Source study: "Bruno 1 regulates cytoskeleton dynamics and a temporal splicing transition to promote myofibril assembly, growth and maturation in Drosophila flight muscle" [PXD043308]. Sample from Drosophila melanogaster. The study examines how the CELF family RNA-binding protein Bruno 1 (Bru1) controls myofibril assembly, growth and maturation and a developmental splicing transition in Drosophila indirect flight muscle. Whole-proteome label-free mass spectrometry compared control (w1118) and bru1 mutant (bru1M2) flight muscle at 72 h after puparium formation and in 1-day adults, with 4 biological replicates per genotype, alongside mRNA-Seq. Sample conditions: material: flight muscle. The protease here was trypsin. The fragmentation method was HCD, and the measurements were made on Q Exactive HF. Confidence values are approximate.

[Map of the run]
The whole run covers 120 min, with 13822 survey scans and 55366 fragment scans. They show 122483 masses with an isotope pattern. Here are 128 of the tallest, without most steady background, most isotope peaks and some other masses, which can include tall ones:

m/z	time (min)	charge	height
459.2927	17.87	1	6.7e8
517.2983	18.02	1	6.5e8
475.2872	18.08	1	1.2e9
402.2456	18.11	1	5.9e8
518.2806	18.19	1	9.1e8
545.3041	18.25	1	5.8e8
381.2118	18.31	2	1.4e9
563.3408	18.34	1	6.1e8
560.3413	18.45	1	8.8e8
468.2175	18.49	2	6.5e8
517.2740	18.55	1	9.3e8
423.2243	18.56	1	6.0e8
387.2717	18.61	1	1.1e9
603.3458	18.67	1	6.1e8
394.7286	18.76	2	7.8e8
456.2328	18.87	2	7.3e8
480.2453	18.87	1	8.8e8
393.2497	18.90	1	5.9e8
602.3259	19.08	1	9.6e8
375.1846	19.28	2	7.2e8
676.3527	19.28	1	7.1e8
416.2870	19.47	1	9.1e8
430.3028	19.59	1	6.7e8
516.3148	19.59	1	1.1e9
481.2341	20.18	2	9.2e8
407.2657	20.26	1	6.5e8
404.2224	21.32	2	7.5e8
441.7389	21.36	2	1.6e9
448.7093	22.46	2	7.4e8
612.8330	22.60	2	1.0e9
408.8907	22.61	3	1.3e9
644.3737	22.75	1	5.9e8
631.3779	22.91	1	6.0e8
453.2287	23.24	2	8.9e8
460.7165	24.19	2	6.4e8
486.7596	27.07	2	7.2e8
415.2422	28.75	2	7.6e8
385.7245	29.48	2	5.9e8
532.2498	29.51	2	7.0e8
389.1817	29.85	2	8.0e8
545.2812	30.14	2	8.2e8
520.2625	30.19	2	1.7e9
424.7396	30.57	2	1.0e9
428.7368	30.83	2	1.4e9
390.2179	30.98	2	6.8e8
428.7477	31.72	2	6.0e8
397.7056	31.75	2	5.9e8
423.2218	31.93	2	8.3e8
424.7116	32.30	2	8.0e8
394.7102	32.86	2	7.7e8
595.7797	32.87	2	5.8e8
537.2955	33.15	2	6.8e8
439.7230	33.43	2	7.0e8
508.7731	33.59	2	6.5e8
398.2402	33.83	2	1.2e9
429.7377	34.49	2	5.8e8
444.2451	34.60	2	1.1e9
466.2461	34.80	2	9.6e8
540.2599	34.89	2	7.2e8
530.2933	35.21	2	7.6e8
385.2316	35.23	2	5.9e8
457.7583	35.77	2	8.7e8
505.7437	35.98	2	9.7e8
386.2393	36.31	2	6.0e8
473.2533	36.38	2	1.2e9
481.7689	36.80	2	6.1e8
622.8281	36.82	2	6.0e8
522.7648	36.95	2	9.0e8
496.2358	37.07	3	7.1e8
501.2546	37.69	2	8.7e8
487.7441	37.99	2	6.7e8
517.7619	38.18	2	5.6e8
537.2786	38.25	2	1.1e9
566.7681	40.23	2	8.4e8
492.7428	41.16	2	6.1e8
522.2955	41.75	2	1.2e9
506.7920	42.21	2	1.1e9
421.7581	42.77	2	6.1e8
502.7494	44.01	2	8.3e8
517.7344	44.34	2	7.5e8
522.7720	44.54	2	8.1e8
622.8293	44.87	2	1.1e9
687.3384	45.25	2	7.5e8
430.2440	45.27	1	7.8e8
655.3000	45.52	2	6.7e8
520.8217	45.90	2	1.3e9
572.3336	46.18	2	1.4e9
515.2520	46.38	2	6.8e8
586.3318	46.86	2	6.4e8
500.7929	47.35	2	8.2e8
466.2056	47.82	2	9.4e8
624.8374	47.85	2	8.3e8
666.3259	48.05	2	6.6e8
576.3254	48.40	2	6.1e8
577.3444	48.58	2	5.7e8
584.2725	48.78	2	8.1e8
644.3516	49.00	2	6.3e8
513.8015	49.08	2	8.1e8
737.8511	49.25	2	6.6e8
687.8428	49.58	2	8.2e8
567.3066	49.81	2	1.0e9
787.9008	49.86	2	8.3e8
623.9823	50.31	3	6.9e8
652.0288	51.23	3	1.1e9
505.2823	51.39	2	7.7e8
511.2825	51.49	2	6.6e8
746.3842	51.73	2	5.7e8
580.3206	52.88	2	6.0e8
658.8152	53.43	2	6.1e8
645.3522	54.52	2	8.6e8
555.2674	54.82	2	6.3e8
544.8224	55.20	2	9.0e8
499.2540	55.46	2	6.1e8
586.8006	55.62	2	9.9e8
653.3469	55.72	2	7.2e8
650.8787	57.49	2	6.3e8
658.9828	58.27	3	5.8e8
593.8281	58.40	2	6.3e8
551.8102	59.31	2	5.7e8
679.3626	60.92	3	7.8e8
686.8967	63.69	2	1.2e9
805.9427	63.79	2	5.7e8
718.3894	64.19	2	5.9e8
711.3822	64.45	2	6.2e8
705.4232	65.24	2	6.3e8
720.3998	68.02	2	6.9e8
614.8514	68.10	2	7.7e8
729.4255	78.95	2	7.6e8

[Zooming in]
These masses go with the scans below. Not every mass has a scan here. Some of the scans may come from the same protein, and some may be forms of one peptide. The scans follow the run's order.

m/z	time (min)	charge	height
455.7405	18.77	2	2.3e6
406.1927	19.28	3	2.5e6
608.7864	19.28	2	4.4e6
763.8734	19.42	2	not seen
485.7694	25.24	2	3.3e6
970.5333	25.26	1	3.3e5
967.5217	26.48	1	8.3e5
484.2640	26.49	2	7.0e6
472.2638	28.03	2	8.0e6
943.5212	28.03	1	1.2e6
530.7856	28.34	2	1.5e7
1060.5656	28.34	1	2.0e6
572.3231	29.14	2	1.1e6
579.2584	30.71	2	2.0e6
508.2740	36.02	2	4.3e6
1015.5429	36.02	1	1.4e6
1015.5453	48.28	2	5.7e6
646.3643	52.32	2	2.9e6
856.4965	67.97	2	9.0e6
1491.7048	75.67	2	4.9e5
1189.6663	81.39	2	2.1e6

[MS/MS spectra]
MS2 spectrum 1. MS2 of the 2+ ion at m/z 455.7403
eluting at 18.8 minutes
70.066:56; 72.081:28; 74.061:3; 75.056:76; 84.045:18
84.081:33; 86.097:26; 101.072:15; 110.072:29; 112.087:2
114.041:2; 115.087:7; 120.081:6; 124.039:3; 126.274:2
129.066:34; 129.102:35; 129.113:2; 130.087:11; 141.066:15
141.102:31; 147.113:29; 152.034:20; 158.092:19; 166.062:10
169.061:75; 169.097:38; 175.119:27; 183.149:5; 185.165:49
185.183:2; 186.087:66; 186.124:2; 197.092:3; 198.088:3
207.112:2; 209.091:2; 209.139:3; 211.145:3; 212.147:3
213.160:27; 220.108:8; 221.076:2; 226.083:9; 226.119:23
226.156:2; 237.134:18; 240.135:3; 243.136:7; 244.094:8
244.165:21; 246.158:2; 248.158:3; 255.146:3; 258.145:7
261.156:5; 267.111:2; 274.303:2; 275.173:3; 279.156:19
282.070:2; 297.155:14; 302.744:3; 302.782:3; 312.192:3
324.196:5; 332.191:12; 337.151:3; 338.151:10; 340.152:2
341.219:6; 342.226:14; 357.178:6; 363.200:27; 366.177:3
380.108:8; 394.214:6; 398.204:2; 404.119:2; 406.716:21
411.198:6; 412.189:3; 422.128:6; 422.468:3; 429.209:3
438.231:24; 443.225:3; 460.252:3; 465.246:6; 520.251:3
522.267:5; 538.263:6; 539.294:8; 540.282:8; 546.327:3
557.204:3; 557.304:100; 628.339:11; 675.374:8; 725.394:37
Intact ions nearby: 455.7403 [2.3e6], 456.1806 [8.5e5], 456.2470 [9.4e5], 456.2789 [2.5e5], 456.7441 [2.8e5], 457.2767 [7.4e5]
Top hit: GQPAPQANK - 99%
Protein: Transcription factor BTF3 (uncNacbeta, Q9VPR2)
Matched peaks: 147.113: y1; 261.156: y2; 332.191: y3; 460.252: y4; 557.304: y5; 279.156: y5++; 628.339: y6; 725.394: y7; 363.200: y7++; 186.087: b2; 129.102: y1-H2O; 130.087: y1-NH3; 443.225: y4-NH3; 540.282: y5-NH3; 169.061: b2-NH3; 337.151: b4-NH3; 158.092: a2; 255.146: a3; 297.155: int QPA; 411.198: int PQAN; 465.246: int PAPQA; 70.066: P immonium; 84.045: Q-NH3 immonium; 84.081: K-NH3 immonium; 101.072: Q immonium

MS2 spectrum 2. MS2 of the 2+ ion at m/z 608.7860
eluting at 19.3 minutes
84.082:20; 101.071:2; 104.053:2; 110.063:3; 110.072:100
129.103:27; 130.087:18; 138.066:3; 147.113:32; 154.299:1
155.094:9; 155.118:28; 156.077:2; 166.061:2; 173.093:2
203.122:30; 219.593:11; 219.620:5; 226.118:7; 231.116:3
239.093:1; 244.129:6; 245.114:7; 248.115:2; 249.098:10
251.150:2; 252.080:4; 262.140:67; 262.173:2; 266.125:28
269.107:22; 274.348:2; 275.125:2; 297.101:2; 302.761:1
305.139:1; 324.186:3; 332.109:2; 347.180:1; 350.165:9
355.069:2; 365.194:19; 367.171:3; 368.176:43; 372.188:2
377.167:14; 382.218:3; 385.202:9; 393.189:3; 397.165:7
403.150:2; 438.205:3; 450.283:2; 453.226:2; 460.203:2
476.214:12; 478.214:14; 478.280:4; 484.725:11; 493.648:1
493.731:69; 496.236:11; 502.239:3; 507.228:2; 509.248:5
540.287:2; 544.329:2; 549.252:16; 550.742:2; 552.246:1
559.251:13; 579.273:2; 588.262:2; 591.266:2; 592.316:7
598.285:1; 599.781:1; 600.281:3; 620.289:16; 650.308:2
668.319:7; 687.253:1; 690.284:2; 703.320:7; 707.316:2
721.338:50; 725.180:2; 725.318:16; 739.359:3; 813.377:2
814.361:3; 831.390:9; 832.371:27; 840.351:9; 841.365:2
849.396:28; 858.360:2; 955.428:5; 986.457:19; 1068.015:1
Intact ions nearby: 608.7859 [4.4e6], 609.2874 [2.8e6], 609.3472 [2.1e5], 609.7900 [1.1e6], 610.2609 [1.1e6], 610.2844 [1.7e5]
Top hit: VMHQTAATDDK - 99%
Protein: Transcription factor BTF3 (uncNacbeta, Q9VPR2)
Matched peaks: 147.113: y1; 262.140: y2; 377.167: y3; 478.214: y4; 549.252: y5; 620.289: y6; 721.338: y7; 849.396: y8; 986.457: y9; 493.731: y9++; 559.251: y10++; 231.116: b2; 368.176: b3; 496.236: b4; 668.319: b6; 739.359: b7; 955.428: b9; 129.103: y1-H2O; 130.087: y1-NH3; 244.129: y2-H2O; 245.114: y2-NH3; 460.203: y4-H2O; 266.125: y5-H2O++; 703.320: y7-H2O; 831.390: y8-H2O; 832.371: y8-NH3; 484.725: y9-H2O++; 550.742: y10-NH3++; 350.165: b3-H2O; 579.273: b5-H2O; 650.308: b6-H2O; 203.122: a2; 599.781: parent-H2O++; 173.093: int TA; 269.107: int MH; 332.109: int TDD; 367.171: int HQT; 372.188: int QTAA; 397.165: int MHQ; 84.082: K-NH3 immonium; 101.071: Q immonium; 104.053: M immonium; 110.072: H immonium

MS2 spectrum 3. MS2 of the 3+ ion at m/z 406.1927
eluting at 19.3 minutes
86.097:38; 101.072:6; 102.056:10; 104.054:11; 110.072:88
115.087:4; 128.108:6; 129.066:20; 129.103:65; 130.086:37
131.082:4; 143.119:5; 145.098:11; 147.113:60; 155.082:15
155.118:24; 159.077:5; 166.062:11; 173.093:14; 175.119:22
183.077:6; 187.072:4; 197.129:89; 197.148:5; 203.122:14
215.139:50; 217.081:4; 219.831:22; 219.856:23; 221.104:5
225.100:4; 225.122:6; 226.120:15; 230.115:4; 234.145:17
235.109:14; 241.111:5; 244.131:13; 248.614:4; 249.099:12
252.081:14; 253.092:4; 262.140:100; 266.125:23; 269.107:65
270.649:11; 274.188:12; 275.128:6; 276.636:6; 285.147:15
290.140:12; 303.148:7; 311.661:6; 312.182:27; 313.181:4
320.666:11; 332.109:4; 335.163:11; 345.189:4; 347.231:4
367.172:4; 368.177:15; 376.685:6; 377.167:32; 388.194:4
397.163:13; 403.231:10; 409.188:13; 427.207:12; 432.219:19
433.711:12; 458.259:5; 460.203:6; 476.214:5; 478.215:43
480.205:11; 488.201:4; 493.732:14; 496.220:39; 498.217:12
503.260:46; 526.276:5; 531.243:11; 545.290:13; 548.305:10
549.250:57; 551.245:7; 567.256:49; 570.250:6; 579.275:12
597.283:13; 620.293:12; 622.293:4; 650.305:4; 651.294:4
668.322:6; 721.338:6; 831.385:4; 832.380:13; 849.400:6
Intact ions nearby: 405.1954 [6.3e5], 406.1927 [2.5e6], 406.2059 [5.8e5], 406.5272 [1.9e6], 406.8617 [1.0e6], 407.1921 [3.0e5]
The same neutral mass as scan 2, in a different charge state and at about the same time. The peaks in common include scan 2's y2, y3, y4, y5, y6, y7, y8 and y9++.
Top hit: VMHQTAATDDK - 99%
Protein: Transcription factor BTF3 (uncNacbeta, Q9VPR2)
Matched peaks: 147.113: y1; 262.140: y2; 377.167: y3; 478.215: y4; 549.250: y5; 275.128: y5++; 620.293: y6; 721.338: y7; 849.400: y8; 493.732: y9++; 368.177: b3; 597.283: b5; 668.322: b6; 129.103: y1-H2O; 130.086: y1-NH3; 244.131: y2-H2O; 460.203: y4-H2O; 531.243: y5-H2O; 266.125: y5-H2O++; 831.385: y8-H2O; 832.380: y8-NH3; 579.275: b5-H2O; 290.140: b5-H2O++; 650.305: b6-H2O; 651.294: b6-NH3; 203.122: a2; 332.109: int TDD; 367.172: int HQT; 397.163: int MHQ; 498.217: int MHQT; 101.072: Q immonium; 104.054: M immonium; 110.072: H immonium

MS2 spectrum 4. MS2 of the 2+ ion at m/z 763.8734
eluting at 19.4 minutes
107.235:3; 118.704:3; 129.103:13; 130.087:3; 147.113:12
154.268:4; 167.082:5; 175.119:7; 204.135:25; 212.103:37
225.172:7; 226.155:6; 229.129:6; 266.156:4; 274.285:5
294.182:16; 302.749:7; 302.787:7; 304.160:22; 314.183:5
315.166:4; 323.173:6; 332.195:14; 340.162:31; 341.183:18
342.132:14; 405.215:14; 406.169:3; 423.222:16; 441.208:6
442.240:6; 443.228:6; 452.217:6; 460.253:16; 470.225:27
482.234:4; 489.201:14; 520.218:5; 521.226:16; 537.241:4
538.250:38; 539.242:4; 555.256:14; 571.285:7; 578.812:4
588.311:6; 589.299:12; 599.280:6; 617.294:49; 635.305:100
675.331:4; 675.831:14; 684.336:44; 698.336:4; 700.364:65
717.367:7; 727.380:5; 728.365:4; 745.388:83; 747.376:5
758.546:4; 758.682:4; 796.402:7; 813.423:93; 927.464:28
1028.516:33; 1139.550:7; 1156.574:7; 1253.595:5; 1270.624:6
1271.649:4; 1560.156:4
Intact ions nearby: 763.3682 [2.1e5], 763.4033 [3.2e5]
Top hit: ASPNQTNPQQQQGK at M+1 - 99%
Protein: Transcription factor BTF3 (uncNacbeta, Q9VPR2)
Matched peaks: 147.113: y1; 204.135: y2; 332.195: y3; 460.253: y4; 588.311: y5; 813.423: y7; 927.464: y8; 1028.516: y9; 1156.574: y10; 1270.624: y11; 684.336: y12++; 599.280: b6; 129.103: y1-H2O; 130.087: y1-NH3; 314.183: y3-H2O; 315.166: y3-NH3; 442.240: y4-H2O; 443.228: y4-NH3; 571.285: y5-NH3; 796.402: y7-NH3; 1139.550: y10-NH3; 1253.595: y11-NH3; 675.331: y12-H2O++; 675.831: y12-NH3++; 340.162: int PNQ; 441.208: int PNQT; 482.234: int PQQQ; 555.256: int PNQTN

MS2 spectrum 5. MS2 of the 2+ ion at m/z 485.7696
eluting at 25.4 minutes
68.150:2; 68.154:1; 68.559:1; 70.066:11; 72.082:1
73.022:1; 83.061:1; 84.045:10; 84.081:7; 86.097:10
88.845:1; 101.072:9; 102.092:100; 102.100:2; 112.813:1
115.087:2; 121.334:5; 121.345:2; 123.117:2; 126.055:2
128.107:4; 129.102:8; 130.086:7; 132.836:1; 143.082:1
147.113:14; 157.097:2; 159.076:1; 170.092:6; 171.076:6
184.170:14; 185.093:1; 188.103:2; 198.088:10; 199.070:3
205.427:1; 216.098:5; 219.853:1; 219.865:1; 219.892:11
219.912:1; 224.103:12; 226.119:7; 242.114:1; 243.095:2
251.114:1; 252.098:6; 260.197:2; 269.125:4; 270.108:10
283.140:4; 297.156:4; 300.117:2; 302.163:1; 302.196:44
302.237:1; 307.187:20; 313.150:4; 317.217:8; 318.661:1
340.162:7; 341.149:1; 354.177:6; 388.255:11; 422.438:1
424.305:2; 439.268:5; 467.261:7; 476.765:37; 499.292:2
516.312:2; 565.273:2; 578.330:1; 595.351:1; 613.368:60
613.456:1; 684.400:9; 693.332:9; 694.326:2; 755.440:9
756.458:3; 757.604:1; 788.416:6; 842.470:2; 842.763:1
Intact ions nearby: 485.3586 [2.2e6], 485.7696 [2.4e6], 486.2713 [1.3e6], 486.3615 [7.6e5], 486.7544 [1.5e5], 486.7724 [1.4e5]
Top hit: QSAAPQAGIK - 99%
Protein: Transcription factor BTF3 (uncNacbeta, Q9VPR2)
Matched peaks: 147.113: y1; 260.197: y2; 317.217: y3; 388.255: y4; 516.312: y5; 613.368: y6; 307.187: y6++; 684.400: y7; 755.440: y8; 842.470: y9; 216.098: b2; 129.102: y1-H2O; 130.086: y1-NH3; 499.292: y5-NH3; 198.088: b2-H2O; 199.070: b2-NH3; 269.125: b3-H2O; 270.108: b3-NH3; 340.162: b4-H2O; 341.149: b4-NH3; 565.273: b6-H2O; 693.332: b8-H2O; 101.072: a1; 188.103: a2; 476.765: parent-H2O++; 115.087: int AA-CO; 143.082: int AA; 159.076: int SA; 226.119: int PQ; 297.156: int APQ; 354.177: int PQAG; 467.261: int PQAGI; 70.066: P immonium; 84.045: Q-NH3 immonium; 84.081: K-NH3 immonium; 86.097: L/I immonium

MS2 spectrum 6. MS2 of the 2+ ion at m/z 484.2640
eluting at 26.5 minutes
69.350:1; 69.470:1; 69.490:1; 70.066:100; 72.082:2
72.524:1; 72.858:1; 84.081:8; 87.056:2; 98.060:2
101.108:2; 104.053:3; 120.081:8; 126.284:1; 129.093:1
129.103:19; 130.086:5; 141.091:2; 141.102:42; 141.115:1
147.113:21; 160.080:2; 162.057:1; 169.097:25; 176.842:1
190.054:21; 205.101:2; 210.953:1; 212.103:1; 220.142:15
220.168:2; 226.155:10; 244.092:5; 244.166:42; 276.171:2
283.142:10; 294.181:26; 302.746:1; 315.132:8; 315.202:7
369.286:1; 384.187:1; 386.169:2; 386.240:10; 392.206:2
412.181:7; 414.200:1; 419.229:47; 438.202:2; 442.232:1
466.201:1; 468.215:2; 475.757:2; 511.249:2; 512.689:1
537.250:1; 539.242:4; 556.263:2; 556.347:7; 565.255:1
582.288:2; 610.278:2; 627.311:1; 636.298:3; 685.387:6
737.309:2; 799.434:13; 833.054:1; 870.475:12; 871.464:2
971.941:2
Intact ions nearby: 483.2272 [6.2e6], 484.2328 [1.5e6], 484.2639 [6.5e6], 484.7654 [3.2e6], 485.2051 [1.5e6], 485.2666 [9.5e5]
Top hit: PANEAVAAPK - 99%
Protein: Transcription factor BTF3 (uncNacbeta, Q9VPR2)
Matched peaks: 147.113: y1; 244.166: y2; 315.202: y3; 386.240: y4; 556.347: y6; 685.387: y7; 799.434: y8; 870.475: y9; 169.097: b2; 283.142: b3; 412.181: b4; 582.288: b6; 129.103: y1-H2O; 130.086: y1-NH3; 226.155: y2-H2O; 466.201: b5-NH3; 565.255: b6-NH3; 636.298: b7-NH3; 141.102: a2; 384.187: a4; 475.757: parent-NH3++; 244.092: int NE; 315.132: int ANE; 386.169: int ANEA; 414.200: int NEAV; 70.066: P immonium; 72.082: V immonium; 84.081: K-NH3 immonium; 87.056: N immonium; 101.108: K immonium

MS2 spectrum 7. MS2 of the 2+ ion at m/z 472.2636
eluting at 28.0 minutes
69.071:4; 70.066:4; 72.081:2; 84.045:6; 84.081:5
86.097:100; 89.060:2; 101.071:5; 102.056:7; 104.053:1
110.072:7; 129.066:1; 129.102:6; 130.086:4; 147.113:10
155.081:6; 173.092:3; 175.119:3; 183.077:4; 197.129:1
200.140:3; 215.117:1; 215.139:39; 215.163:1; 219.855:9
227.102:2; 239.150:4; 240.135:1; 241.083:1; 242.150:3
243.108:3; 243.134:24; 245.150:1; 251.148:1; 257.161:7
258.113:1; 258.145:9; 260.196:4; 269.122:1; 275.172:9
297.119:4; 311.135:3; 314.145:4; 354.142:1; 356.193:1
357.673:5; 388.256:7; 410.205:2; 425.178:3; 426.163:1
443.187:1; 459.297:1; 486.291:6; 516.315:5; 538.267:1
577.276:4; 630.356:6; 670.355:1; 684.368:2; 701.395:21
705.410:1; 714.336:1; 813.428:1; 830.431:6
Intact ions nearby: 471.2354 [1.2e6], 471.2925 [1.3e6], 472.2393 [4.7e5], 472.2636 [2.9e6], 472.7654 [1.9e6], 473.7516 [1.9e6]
Top hit: IEANGAIQK - 99%
Protein: Transcription factor BTF3 (uncNacbeta, Q9VPR2)
Matched peaks: 147.113: y1; 275.172: y2; 388.256: y3; 459.297: y4; 516.315: y5; 630.356: y6; 701.395: y7; 830.431: y8; 243.134: b2; 129.102: y1-H2O; 130.086: y1-NH3; 257.161: y2-H2O; 258.145: y2-NH3; 684.368: y7-NH3; 410.205: b4-H2O; 538.267: b6-H2O; 215.139: a2; 129.066: int GA; 242.150: int IQ; 243.108: int ANG; 314.145: int ANGA; 356.193: int NGAI; 84.045: E-H2O immonium; 84.081: K-NH3 immonium; 86.097: L/I immonium; 101.071: Q immonium; 102.056: E immonium

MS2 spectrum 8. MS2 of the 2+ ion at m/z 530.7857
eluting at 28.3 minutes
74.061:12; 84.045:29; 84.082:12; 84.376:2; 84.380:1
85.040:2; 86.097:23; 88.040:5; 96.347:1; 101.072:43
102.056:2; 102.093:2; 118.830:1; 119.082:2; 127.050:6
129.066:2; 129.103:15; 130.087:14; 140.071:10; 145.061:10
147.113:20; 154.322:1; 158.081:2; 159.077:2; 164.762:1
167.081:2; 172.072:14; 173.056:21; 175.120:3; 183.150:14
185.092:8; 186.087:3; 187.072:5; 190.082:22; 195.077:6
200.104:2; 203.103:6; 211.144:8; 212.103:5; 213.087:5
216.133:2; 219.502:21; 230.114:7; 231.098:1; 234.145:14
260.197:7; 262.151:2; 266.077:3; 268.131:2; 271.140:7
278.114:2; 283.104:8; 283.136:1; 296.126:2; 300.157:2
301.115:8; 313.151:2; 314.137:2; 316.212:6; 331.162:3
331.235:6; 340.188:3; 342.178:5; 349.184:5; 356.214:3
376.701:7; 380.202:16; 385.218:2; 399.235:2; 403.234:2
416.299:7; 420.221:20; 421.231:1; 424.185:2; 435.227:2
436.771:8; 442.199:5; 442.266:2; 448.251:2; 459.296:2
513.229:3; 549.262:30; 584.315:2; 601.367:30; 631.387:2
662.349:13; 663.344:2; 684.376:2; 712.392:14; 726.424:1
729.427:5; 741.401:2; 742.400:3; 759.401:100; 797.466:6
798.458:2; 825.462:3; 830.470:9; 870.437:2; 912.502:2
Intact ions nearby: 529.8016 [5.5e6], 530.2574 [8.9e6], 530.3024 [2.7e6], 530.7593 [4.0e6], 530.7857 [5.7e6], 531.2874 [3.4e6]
Top hit: ETTQAAQALK - 99%
Protein: Transcription factor BTF3 (uncNacbeta, Q9VPR2)
Matched peaks: 147.113: y1; 260.197: y2; 331.235: y3; 459.296: y4; 601.367: y6; 729.427: y7; 830.470: y8; 231.098: b2; 129.103: y1-H2O; 130.087: y1-NH3; 442.266: y4-NH3; 213.087: b2-H2O; 314.137: b3-H2O; 513.229: b5-H2O; 102.056: a1; 203.103: a2; 74.061: T immonium; 84.045: E-H2O immonium; 84.082: K-NH3 immonium; 86.097: L/I immonium; 101.072: Q immonium
Likely also present: DGQPLEASSR (2+, m/z 530.26): 173.056: b2; 175.120: y1; 262.151: y2; 301.115: b3; 349.184: y3; 420.221: y4; 549.262: y5; 662.349: y6; 759.401: y7

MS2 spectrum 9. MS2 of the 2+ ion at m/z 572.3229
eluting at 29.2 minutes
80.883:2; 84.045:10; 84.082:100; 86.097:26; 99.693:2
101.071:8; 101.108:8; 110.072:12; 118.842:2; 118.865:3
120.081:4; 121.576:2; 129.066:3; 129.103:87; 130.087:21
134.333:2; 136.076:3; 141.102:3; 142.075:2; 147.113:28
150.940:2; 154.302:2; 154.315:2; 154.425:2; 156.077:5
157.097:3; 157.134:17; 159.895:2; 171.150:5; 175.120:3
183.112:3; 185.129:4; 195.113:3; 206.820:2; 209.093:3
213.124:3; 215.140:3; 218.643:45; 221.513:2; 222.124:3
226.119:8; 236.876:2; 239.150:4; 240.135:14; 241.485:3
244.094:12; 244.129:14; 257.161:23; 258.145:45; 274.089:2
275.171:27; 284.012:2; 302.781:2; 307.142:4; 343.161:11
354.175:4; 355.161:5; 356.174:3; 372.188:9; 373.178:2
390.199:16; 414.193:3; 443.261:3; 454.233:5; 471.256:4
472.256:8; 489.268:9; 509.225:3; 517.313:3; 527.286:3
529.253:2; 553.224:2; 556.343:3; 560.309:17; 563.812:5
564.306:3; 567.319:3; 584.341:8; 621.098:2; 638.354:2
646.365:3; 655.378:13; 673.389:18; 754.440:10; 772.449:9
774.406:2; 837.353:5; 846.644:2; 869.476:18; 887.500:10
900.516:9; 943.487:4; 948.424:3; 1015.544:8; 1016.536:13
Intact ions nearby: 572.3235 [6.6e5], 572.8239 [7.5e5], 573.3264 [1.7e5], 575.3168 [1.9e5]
Top hit: KDQVLAVDQK - 99%
Protein: Transcription factor BTF3 (uncNacbeta, Q9VPR2)
Matched peaks: 147.113: y1; 275.171: y2; 390.199: y3; 489.268: y4; 560.309: y5; 673.389: y6; 772.449: y7; 900.516: y8; 1015.544: y9; 244.129: b2; 372.188: b3; 471.256: b4; 584.341: b5; 655.378: b6; 754.440: b7; 869.476: b8; 129.103: y1-H2O; 130.087: y1-NH3; 257.161: y2-H2O; 258.145: y2-NH3; 226.119: b2-H2O; 354.175: b3-H2O; 355.161: b3-NH3; 454.233: b4-NH3; 567.319: b5-NH3; 638.354: b6-NH3; 101.108: a1; 443.261: a4; 556.343: a5; 563.812: parent-NH3++; 157.134: int LA-CO; 185.129: int LA; 244.094: int DQ; 343.161: int DQV; 84.045: Q-NH3 immonium; 84.082: K-NH3 immonium; 86.097: L/I immonium; 101.071: Q immonium

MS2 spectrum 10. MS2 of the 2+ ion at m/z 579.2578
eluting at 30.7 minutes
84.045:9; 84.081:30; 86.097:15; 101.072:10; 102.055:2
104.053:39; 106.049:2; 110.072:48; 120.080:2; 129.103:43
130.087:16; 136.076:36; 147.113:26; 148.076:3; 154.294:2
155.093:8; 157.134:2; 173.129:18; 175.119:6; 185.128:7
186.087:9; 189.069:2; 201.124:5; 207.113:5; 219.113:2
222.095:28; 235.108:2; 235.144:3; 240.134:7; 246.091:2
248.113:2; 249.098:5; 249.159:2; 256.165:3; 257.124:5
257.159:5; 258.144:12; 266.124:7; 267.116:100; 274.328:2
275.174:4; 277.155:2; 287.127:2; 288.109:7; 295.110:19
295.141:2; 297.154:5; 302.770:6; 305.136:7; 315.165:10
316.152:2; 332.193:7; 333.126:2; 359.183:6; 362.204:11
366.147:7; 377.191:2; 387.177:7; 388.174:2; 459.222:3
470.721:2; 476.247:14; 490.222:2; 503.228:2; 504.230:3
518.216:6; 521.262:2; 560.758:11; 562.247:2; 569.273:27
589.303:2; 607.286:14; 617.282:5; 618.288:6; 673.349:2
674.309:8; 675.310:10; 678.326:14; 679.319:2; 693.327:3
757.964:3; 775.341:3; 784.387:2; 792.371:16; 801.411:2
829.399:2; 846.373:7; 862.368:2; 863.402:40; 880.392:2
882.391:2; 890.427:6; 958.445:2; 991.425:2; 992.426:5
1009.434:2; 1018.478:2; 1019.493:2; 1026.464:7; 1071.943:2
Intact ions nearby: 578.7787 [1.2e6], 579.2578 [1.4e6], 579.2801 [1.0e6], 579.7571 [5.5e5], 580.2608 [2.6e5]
Top hit: MYANAMNSQK - 99%
Protein: Transcription factor BTF3 (uncNacbeta, Q9VPR2)
Matched peaks: 147.113: y1; 275.174: y2; 362.204: y3; 476.247: y4; 607.286: y5; 678.326: y6; 792.371: y7; 863.402: y8; 1026.464: y9; 295.110: b2; 366.147: b3; 129.103: y1-H2O; 130.087: y1-NH3; 257.159: y2-H2O; 258.144: y2-NH3; 459.222: y4-NH3; 295.141: y5-H2O++; 775.341: y7-NH3; 388.174: y7-NH3++; 846.373: y8-NH3; 1009.434: y9-NH3; 267.116: a2; 186.087: int AN; 207.113: int YA-CO; 235.108: int YA; 246.091: int MN; 257.124: int ANA; 333.126: int MNS; 84.045: Q-NH3 immonium; 84.081: K-NH3 immonium; 101.072: Q immonium; 104.053: M immonium; 136.076: Y immonium

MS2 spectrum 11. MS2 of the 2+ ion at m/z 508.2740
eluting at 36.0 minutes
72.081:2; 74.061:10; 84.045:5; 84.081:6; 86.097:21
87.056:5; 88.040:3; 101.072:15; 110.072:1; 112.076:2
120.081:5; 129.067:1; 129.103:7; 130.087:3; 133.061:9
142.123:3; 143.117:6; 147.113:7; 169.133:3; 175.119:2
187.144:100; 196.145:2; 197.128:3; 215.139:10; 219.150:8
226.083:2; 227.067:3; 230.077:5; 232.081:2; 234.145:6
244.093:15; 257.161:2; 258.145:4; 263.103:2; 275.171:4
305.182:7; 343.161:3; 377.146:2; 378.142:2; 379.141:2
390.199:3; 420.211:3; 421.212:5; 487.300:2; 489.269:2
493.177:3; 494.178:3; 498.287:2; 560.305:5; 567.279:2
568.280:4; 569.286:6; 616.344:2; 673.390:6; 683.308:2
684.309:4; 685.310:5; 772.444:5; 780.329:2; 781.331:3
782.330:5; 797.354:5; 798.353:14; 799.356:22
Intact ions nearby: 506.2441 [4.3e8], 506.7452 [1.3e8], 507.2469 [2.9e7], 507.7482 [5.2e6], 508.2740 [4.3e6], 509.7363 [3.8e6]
Compared with scan 9, the neutral mass is about 128.10 Da lighter. Shared peaks include scan 9's y1, y2, y3, y4, y5 and y6. Shifted by that mass: scan 9's b3 to 244.093 (b2 here), b4 to 343.161 (b3 here).
Top hit: DQVLAVDQK - 99%
Protein: Transcription factor BTF3 (uncNacbeta, Q9VPR2)
Matched peaks: 147.113: y1; 275.171: y2; 390.199: y3; 489.269: y4; 560.305: y5; 673.390: y6; 244.093: b2; 343.161: b3; 129.103: y1-H2O; 130.087: y1-NH3; 257.161: y2-H2O; 258.145: y2-NH3; 226.083: b2-H2O; 227.067: b2-NH3; 88.040: a1; 72.081: V immonium; 84.045: Q-NH3 immonium; 84.081: K-NH3 immonium; 86.097: L/I immonium; 101.072: Q immonium

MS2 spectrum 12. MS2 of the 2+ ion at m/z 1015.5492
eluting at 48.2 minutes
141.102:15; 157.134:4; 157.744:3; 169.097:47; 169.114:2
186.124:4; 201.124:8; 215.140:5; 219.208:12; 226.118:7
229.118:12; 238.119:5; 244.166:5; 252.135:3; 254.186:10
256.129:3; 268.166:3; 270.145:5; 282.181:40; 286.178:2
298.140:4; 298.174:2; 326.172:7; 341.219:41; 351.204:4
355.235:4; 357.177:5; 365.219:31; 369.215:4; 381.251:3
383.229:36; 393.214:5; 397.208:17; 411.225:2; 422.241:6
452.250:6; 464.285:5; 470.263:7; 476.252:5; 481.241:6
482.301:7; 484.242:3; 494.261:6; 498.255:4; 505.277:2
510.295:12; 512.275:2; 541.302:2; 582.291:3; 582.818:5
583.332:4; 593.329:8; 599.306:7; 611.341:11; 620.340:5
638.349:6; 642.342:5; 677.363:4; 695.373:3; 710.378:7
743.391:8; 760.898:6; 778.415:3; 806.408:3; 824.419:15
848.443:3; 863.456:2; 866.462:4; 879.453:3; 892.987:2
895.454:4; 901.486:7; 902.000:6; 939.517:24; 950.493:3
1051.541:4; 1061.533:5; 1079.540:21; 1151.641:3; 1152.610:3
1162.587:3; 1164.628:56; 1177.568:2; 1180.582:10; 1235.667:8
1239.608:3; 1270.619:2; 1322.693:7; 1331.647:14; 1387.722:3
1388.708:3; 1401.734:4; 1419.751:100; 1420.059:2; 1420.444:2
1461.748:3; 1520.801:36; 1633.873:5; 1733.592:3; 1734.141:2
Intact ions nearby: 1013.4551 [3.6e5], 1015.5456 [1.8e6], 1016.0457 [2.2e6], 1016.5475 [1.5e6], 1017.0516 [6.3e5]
Top hit: VEPAITPSAPQPVTTAEPPK - 99%
Protein: Transcription factor BTF3 (uncNacbeta, Q9VPR2)
Matched peaks: 244.166: y2; 341.219: y3; 470.263: y4; 541.302: y5; 642.342: y6; 743.391: y7; 939.517: y9; 1164.628: y11; 582.818: y11++; 1235.667: y12; 1322.693: y13; 1419.751: y14; 710.378: y14++; 1520.801: y15; 760.898: y15++; 1633.873: y16; 901.486: y18++; 229.118: b2; 326.172: b3; 397.208: b4; 510.295: b5; 611.341: b6; 866.462: b9; 452.250: y4-H2O; 1401.734: y14-H2O; 593.329: b6-H2O; 848.443: b9-H2O; 201.124: a2; 298.174: a3; 369.215: a4; 482.301: a5; 141.102: int PA-CO; 169.097: int PA; 215.140: int IT; 226.118: int PQ; 238.119: int PSA-H2O; 256.129: int PSA; 268.166: int AIT-H2O; 282.181: int PAI; 286.178: int AIT; 298.140: int EPA; 357.177: int TPSA; 383.229: int PAIT; 411.225: int EPAI; 422.241: int PQPV; 481.241: int PSAPQ; 599.306: int PVTTAE

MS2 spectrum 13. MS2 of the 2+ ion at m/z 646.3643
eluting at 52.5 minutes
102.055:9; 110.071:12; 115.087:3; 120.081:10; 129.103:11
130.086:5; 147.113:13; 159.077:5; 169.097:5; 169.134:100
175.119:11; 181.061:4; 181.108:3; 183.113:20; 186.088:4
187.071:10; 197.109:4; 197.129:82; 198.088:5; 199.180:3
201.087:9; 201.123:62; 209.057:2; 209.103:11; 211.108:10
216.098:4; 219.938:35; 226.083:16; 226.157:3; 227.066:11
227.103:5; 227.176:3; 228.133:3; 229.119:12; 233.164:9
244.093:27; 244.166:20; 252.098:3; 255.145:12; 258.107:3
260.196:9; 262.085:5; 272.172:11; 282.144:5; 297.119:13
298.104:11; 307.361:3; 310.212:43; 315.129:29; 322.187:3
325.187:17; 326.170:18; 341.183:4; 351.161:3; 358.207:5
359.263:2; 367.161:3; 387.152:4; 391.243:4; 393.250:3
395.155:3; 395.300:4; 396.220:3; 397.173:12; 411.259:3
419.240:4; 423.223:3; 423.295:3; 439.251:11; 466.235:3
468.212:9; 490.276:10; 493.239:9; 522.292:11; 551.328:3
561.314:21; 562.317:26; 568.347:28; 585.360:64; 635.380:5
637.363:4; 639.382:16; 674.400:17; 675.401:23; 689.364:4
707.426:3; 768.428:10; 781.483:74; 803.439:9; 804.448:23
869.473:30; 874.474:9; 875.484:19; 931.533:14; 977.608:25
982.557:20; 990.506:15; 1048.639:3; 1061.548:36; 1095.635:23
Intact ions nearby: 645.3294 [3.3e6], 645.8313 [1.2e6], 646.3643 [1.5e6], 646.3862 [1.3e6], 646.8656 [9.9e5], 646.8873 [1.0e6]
Top hit: QDAPVPVPEVIK - 99%
Protein: Transcription factor BTF3 (uncNacbeta, Q9VPR2)
Matched peaks: 147.113: y1; 260.196: y2; 359.263: y3; 585.360: y5; 781.483: y7; 391.243: y7++; 977.608: y9; 1048.639: y10; 244.093: b2; 315.129: b3; 129.103: y1-H2O; 130.086: y1-NH3; 226.083: b2-H2O; 227.066: b2-NH3; 297.119: b3-H2O; 298.104: b3-NH3; 395.155: b4-NH3; 493.239: b5-H2O; 689.364: b7-H2O; 216.098: a2; 637.363: parent-H2O++; 326.170: int VPE; 393.250: int PVPV; 423.223: int PVPE; 439.251: int PEVI; 522.292: int PVPEV; 635.380: int PVPEVI; 102.055: E immonium

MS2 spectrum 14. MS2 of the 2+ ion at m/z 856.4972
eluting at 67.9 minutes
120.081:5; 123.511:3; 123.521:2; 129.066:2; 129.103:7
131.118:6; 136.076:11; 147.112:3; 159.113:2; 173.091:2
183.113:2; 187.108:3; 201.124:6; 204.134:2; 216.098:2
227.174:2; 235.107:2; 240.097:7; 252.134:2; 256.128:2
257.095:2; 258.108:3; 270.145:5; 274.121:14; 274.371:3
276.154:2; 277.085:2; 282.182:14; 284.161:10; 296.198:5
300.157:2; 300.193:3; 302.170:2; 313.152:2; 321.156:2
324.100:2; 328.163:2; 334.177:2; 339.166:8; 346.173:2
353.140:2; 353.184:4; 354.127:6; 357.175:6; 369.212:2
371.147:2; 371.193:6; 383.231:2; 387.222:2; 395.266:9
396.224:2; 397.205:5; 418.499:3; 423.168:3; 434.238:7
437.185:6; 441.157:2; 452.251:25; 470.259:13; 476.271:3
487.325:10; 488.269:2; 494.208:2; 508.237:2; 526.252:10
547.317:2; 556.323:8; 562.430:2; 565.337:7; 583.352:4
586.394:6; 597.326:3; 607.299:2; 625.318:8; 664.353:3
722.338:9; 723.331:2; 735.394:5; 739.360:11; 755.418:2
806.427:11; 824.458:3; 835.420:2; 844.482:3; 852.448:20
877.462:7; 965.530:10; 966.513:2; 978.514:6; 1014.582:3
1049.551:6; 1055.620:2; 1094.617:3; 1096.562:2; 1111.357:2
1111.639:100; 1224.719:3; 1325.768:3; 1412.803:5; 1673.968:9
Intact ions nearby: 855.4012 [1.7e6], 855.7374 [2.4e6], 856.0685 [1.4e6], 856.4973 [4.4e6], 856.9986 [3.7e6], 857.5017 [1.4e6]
Top hit: LSVSTIPGIEEVNIIK - 99%
Protein: Transcription factor BTF3 (uncNacbeta, Q9VPR2)
Matched peaks: 147.112: y1; 487.325: y4; 586.394: y5; 844.482: y7; 1014.582: y9; 1111.639: y10; 556.323: y10++; 1224.719: y11; 1325.768: y12; 1412.803: y13; 201.124: b2; 300.193: b3; 387.222: b4; 488.269: b5; 129.103: y1-H2O; 1094.617: y10-NH3; 547.317: y10-H2O++; 183.113: b2-H2O; 282.182: b3-H2O; 369.212: b4-H2O; 470.259: b5-H2O; 583.352: b6-H2O; 284.161: int STI-H2O; 300.157: int GIE; 302.170: int STI; 526.252: int PGIEE; 625.318: int PGIEEV
Likely also present: LC(cam)YVALDFEQEM(ox)ATAAASTSLEK (3+, m/z 855.40): 274.121: b2; 276.154: y2; 437.185: b3; 476.271: y4; 664.353: y6; 735.394: y7; 806.427: y8; 877.462: y9; 978.514: y10; 1049.551: y11

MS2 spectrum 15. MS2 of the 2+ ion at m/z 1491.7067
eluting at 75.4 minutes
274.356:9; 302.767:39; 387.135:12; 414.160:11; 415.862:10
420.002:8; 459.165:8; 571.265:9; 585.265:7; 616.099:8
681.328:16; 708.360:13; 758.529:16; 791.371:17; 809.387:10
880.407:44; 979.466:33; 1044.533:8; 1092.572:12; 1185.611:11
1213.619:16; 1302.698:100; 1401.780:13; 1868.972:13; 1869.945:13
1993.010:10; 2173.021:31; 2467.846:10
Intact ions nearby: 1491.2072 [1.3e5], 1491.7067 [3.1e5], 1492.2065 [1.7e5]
Top hit: GAPGSGDGPLPAEEDDDVPLLVGDFDEVAK at M+1 - 60%
Protein: Transcription factor BTF3 (uncNacbeta, Q9VPR2), if the peptide is right
Matched peaks: 708.360: y6; 880.407: y8; 979.466: y9; 1092.572: y10; 1302.698: y12; 1401.780: y13; 2173.021: y20; 809.387: b10; 791.371: b10-H2O; 414.160: int PGSGD

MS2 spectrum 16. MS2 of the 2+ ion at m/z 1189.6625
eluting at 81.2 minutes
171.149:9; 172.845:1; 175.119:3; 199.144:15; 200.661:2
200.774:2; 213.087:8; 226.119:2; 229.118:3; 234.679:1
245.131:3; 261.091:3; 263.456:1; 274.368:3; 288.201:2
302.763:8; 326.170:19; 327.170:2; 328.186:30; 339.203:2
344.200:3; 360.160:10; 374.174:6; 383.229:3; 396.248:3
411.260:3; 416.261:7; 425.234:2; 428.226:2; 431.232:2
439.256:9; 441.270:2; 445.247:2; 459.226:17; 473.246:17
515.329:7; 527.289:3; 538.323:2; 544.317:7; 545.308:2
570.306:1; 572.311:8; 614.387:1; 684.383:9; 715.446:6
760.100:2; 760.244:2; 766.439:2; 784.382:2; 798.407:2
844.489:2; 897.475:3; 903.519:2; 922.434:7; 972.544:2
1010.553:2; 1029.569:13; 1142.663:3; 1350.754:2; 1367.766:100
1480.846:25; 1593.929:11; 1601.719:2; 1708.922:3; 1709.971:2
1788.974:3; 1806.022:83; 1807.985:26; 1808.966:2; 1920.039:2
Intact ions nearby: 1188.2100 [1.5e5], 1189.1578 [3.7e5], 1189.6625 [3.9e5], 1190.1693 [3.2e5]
Top hit: VVEMLPDILPQLGQETVVQLR at M+1 - 99%
Protein: Transcription factor BTF3 (uncNacbeta, Q9VPR2)
Matched peaks: 175.119: y1; 288.201: y2; 416.261: y3; 515.329: y4; 715.446: y6; 844.489: y7; 972.544: y8; 1029.569: y9; 1142.663: y10; 1367.766: y12; 684.383: y12++; 1480.846: y13; 1593.929: y14; 1806.022: y16; 903.519: y16++; 199.144: b2; 328.186: b3; 459.226: b4; 572.311: b5; 784.382: b7; 897.475: b8; 1010.553: b9; 1788.974: y16-NH3; 171.149: a2; 431.232: a4; 544.317: a5; 213.087: int PD; 226.119: int PQ; 229.118: int VE; 245.131: int ML; 261.091: int EM; 326.170: int LPD; 339.203: int LPQ; 360.160: int VEM; 374.174: int EML; 439.256: int LPDI; 473.246: int VEML

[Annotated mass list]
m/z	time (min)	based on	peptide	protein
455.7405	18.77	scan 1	GQPAPQANK	uncNacbeta
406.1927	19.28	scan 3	VMHQTAATDDK	uncNacbeta
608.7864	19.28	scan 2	VMHQTAATDDK	uncNacbeta
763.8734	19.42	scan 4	ASPNQTNPQQQQGK at M+1	uncNacbeta
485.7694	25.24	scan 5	QSAAPQAGIK	uncNacbeta
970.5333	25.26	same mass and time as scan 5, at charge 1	QSAAPQAGIK	uncNacbeta
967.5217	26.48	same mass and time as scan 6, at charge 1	PANEAVAAPK	uncNacbeta
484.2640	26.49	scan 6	PANEAVAAPK	uncNacbeta
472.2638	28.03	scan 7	IEANGAIQK	uncNacbeta
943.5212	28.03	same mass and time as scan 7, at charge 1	IEANGAIQK	uncNacbeta
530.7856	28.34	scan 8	ETTQAAQALK	uncNacbeta
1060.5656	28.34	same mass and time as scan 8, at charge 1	ETTQAAQALK	uncNacbeta
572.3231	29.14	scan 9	KDQVLAVDQK	uncNacbeta
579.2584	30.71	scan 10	MYANAMNSQK	uncNacbeta
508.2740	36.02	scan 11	DQVLAVDQK	uncNacbeta
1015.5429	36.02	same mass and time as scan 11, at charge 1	DQVLAVDQK	uncNacbeta
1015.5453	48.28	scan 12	VEPAITPSAPQPVTTAEPPK	uncNacbeta
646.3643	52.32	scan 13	QDAPVPVPEVIK	uncNacbeta
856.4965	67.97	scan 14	LSVSTIPGIEEVNIIK	uncNacbeta
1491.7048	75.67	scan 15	GAPGSGDGPLPAEEDDDVPLLVGDFDEVAK at M+1 (uncertain)	uncNacbeta, if the peptide is right
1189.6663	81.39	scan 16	VVEMLPDILPQLGQETVVQLR at M+1	uncNacbeta

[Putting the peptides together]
- Scans 1, 2, 3, 4, 5, 6, 7, 8, 9, 10, 11, 12, 13, 14 and 16: 14 peptides of Transcription factor BTF3 (uncNacbeta, Q9VPR2). These scans cover residues 27-37, 46-61, 94-124, 236-254, 266-284, 381-390, 404-423, 523-534, 645-654 and 724-737 of its 795 residues. Scan 15 may belong here too.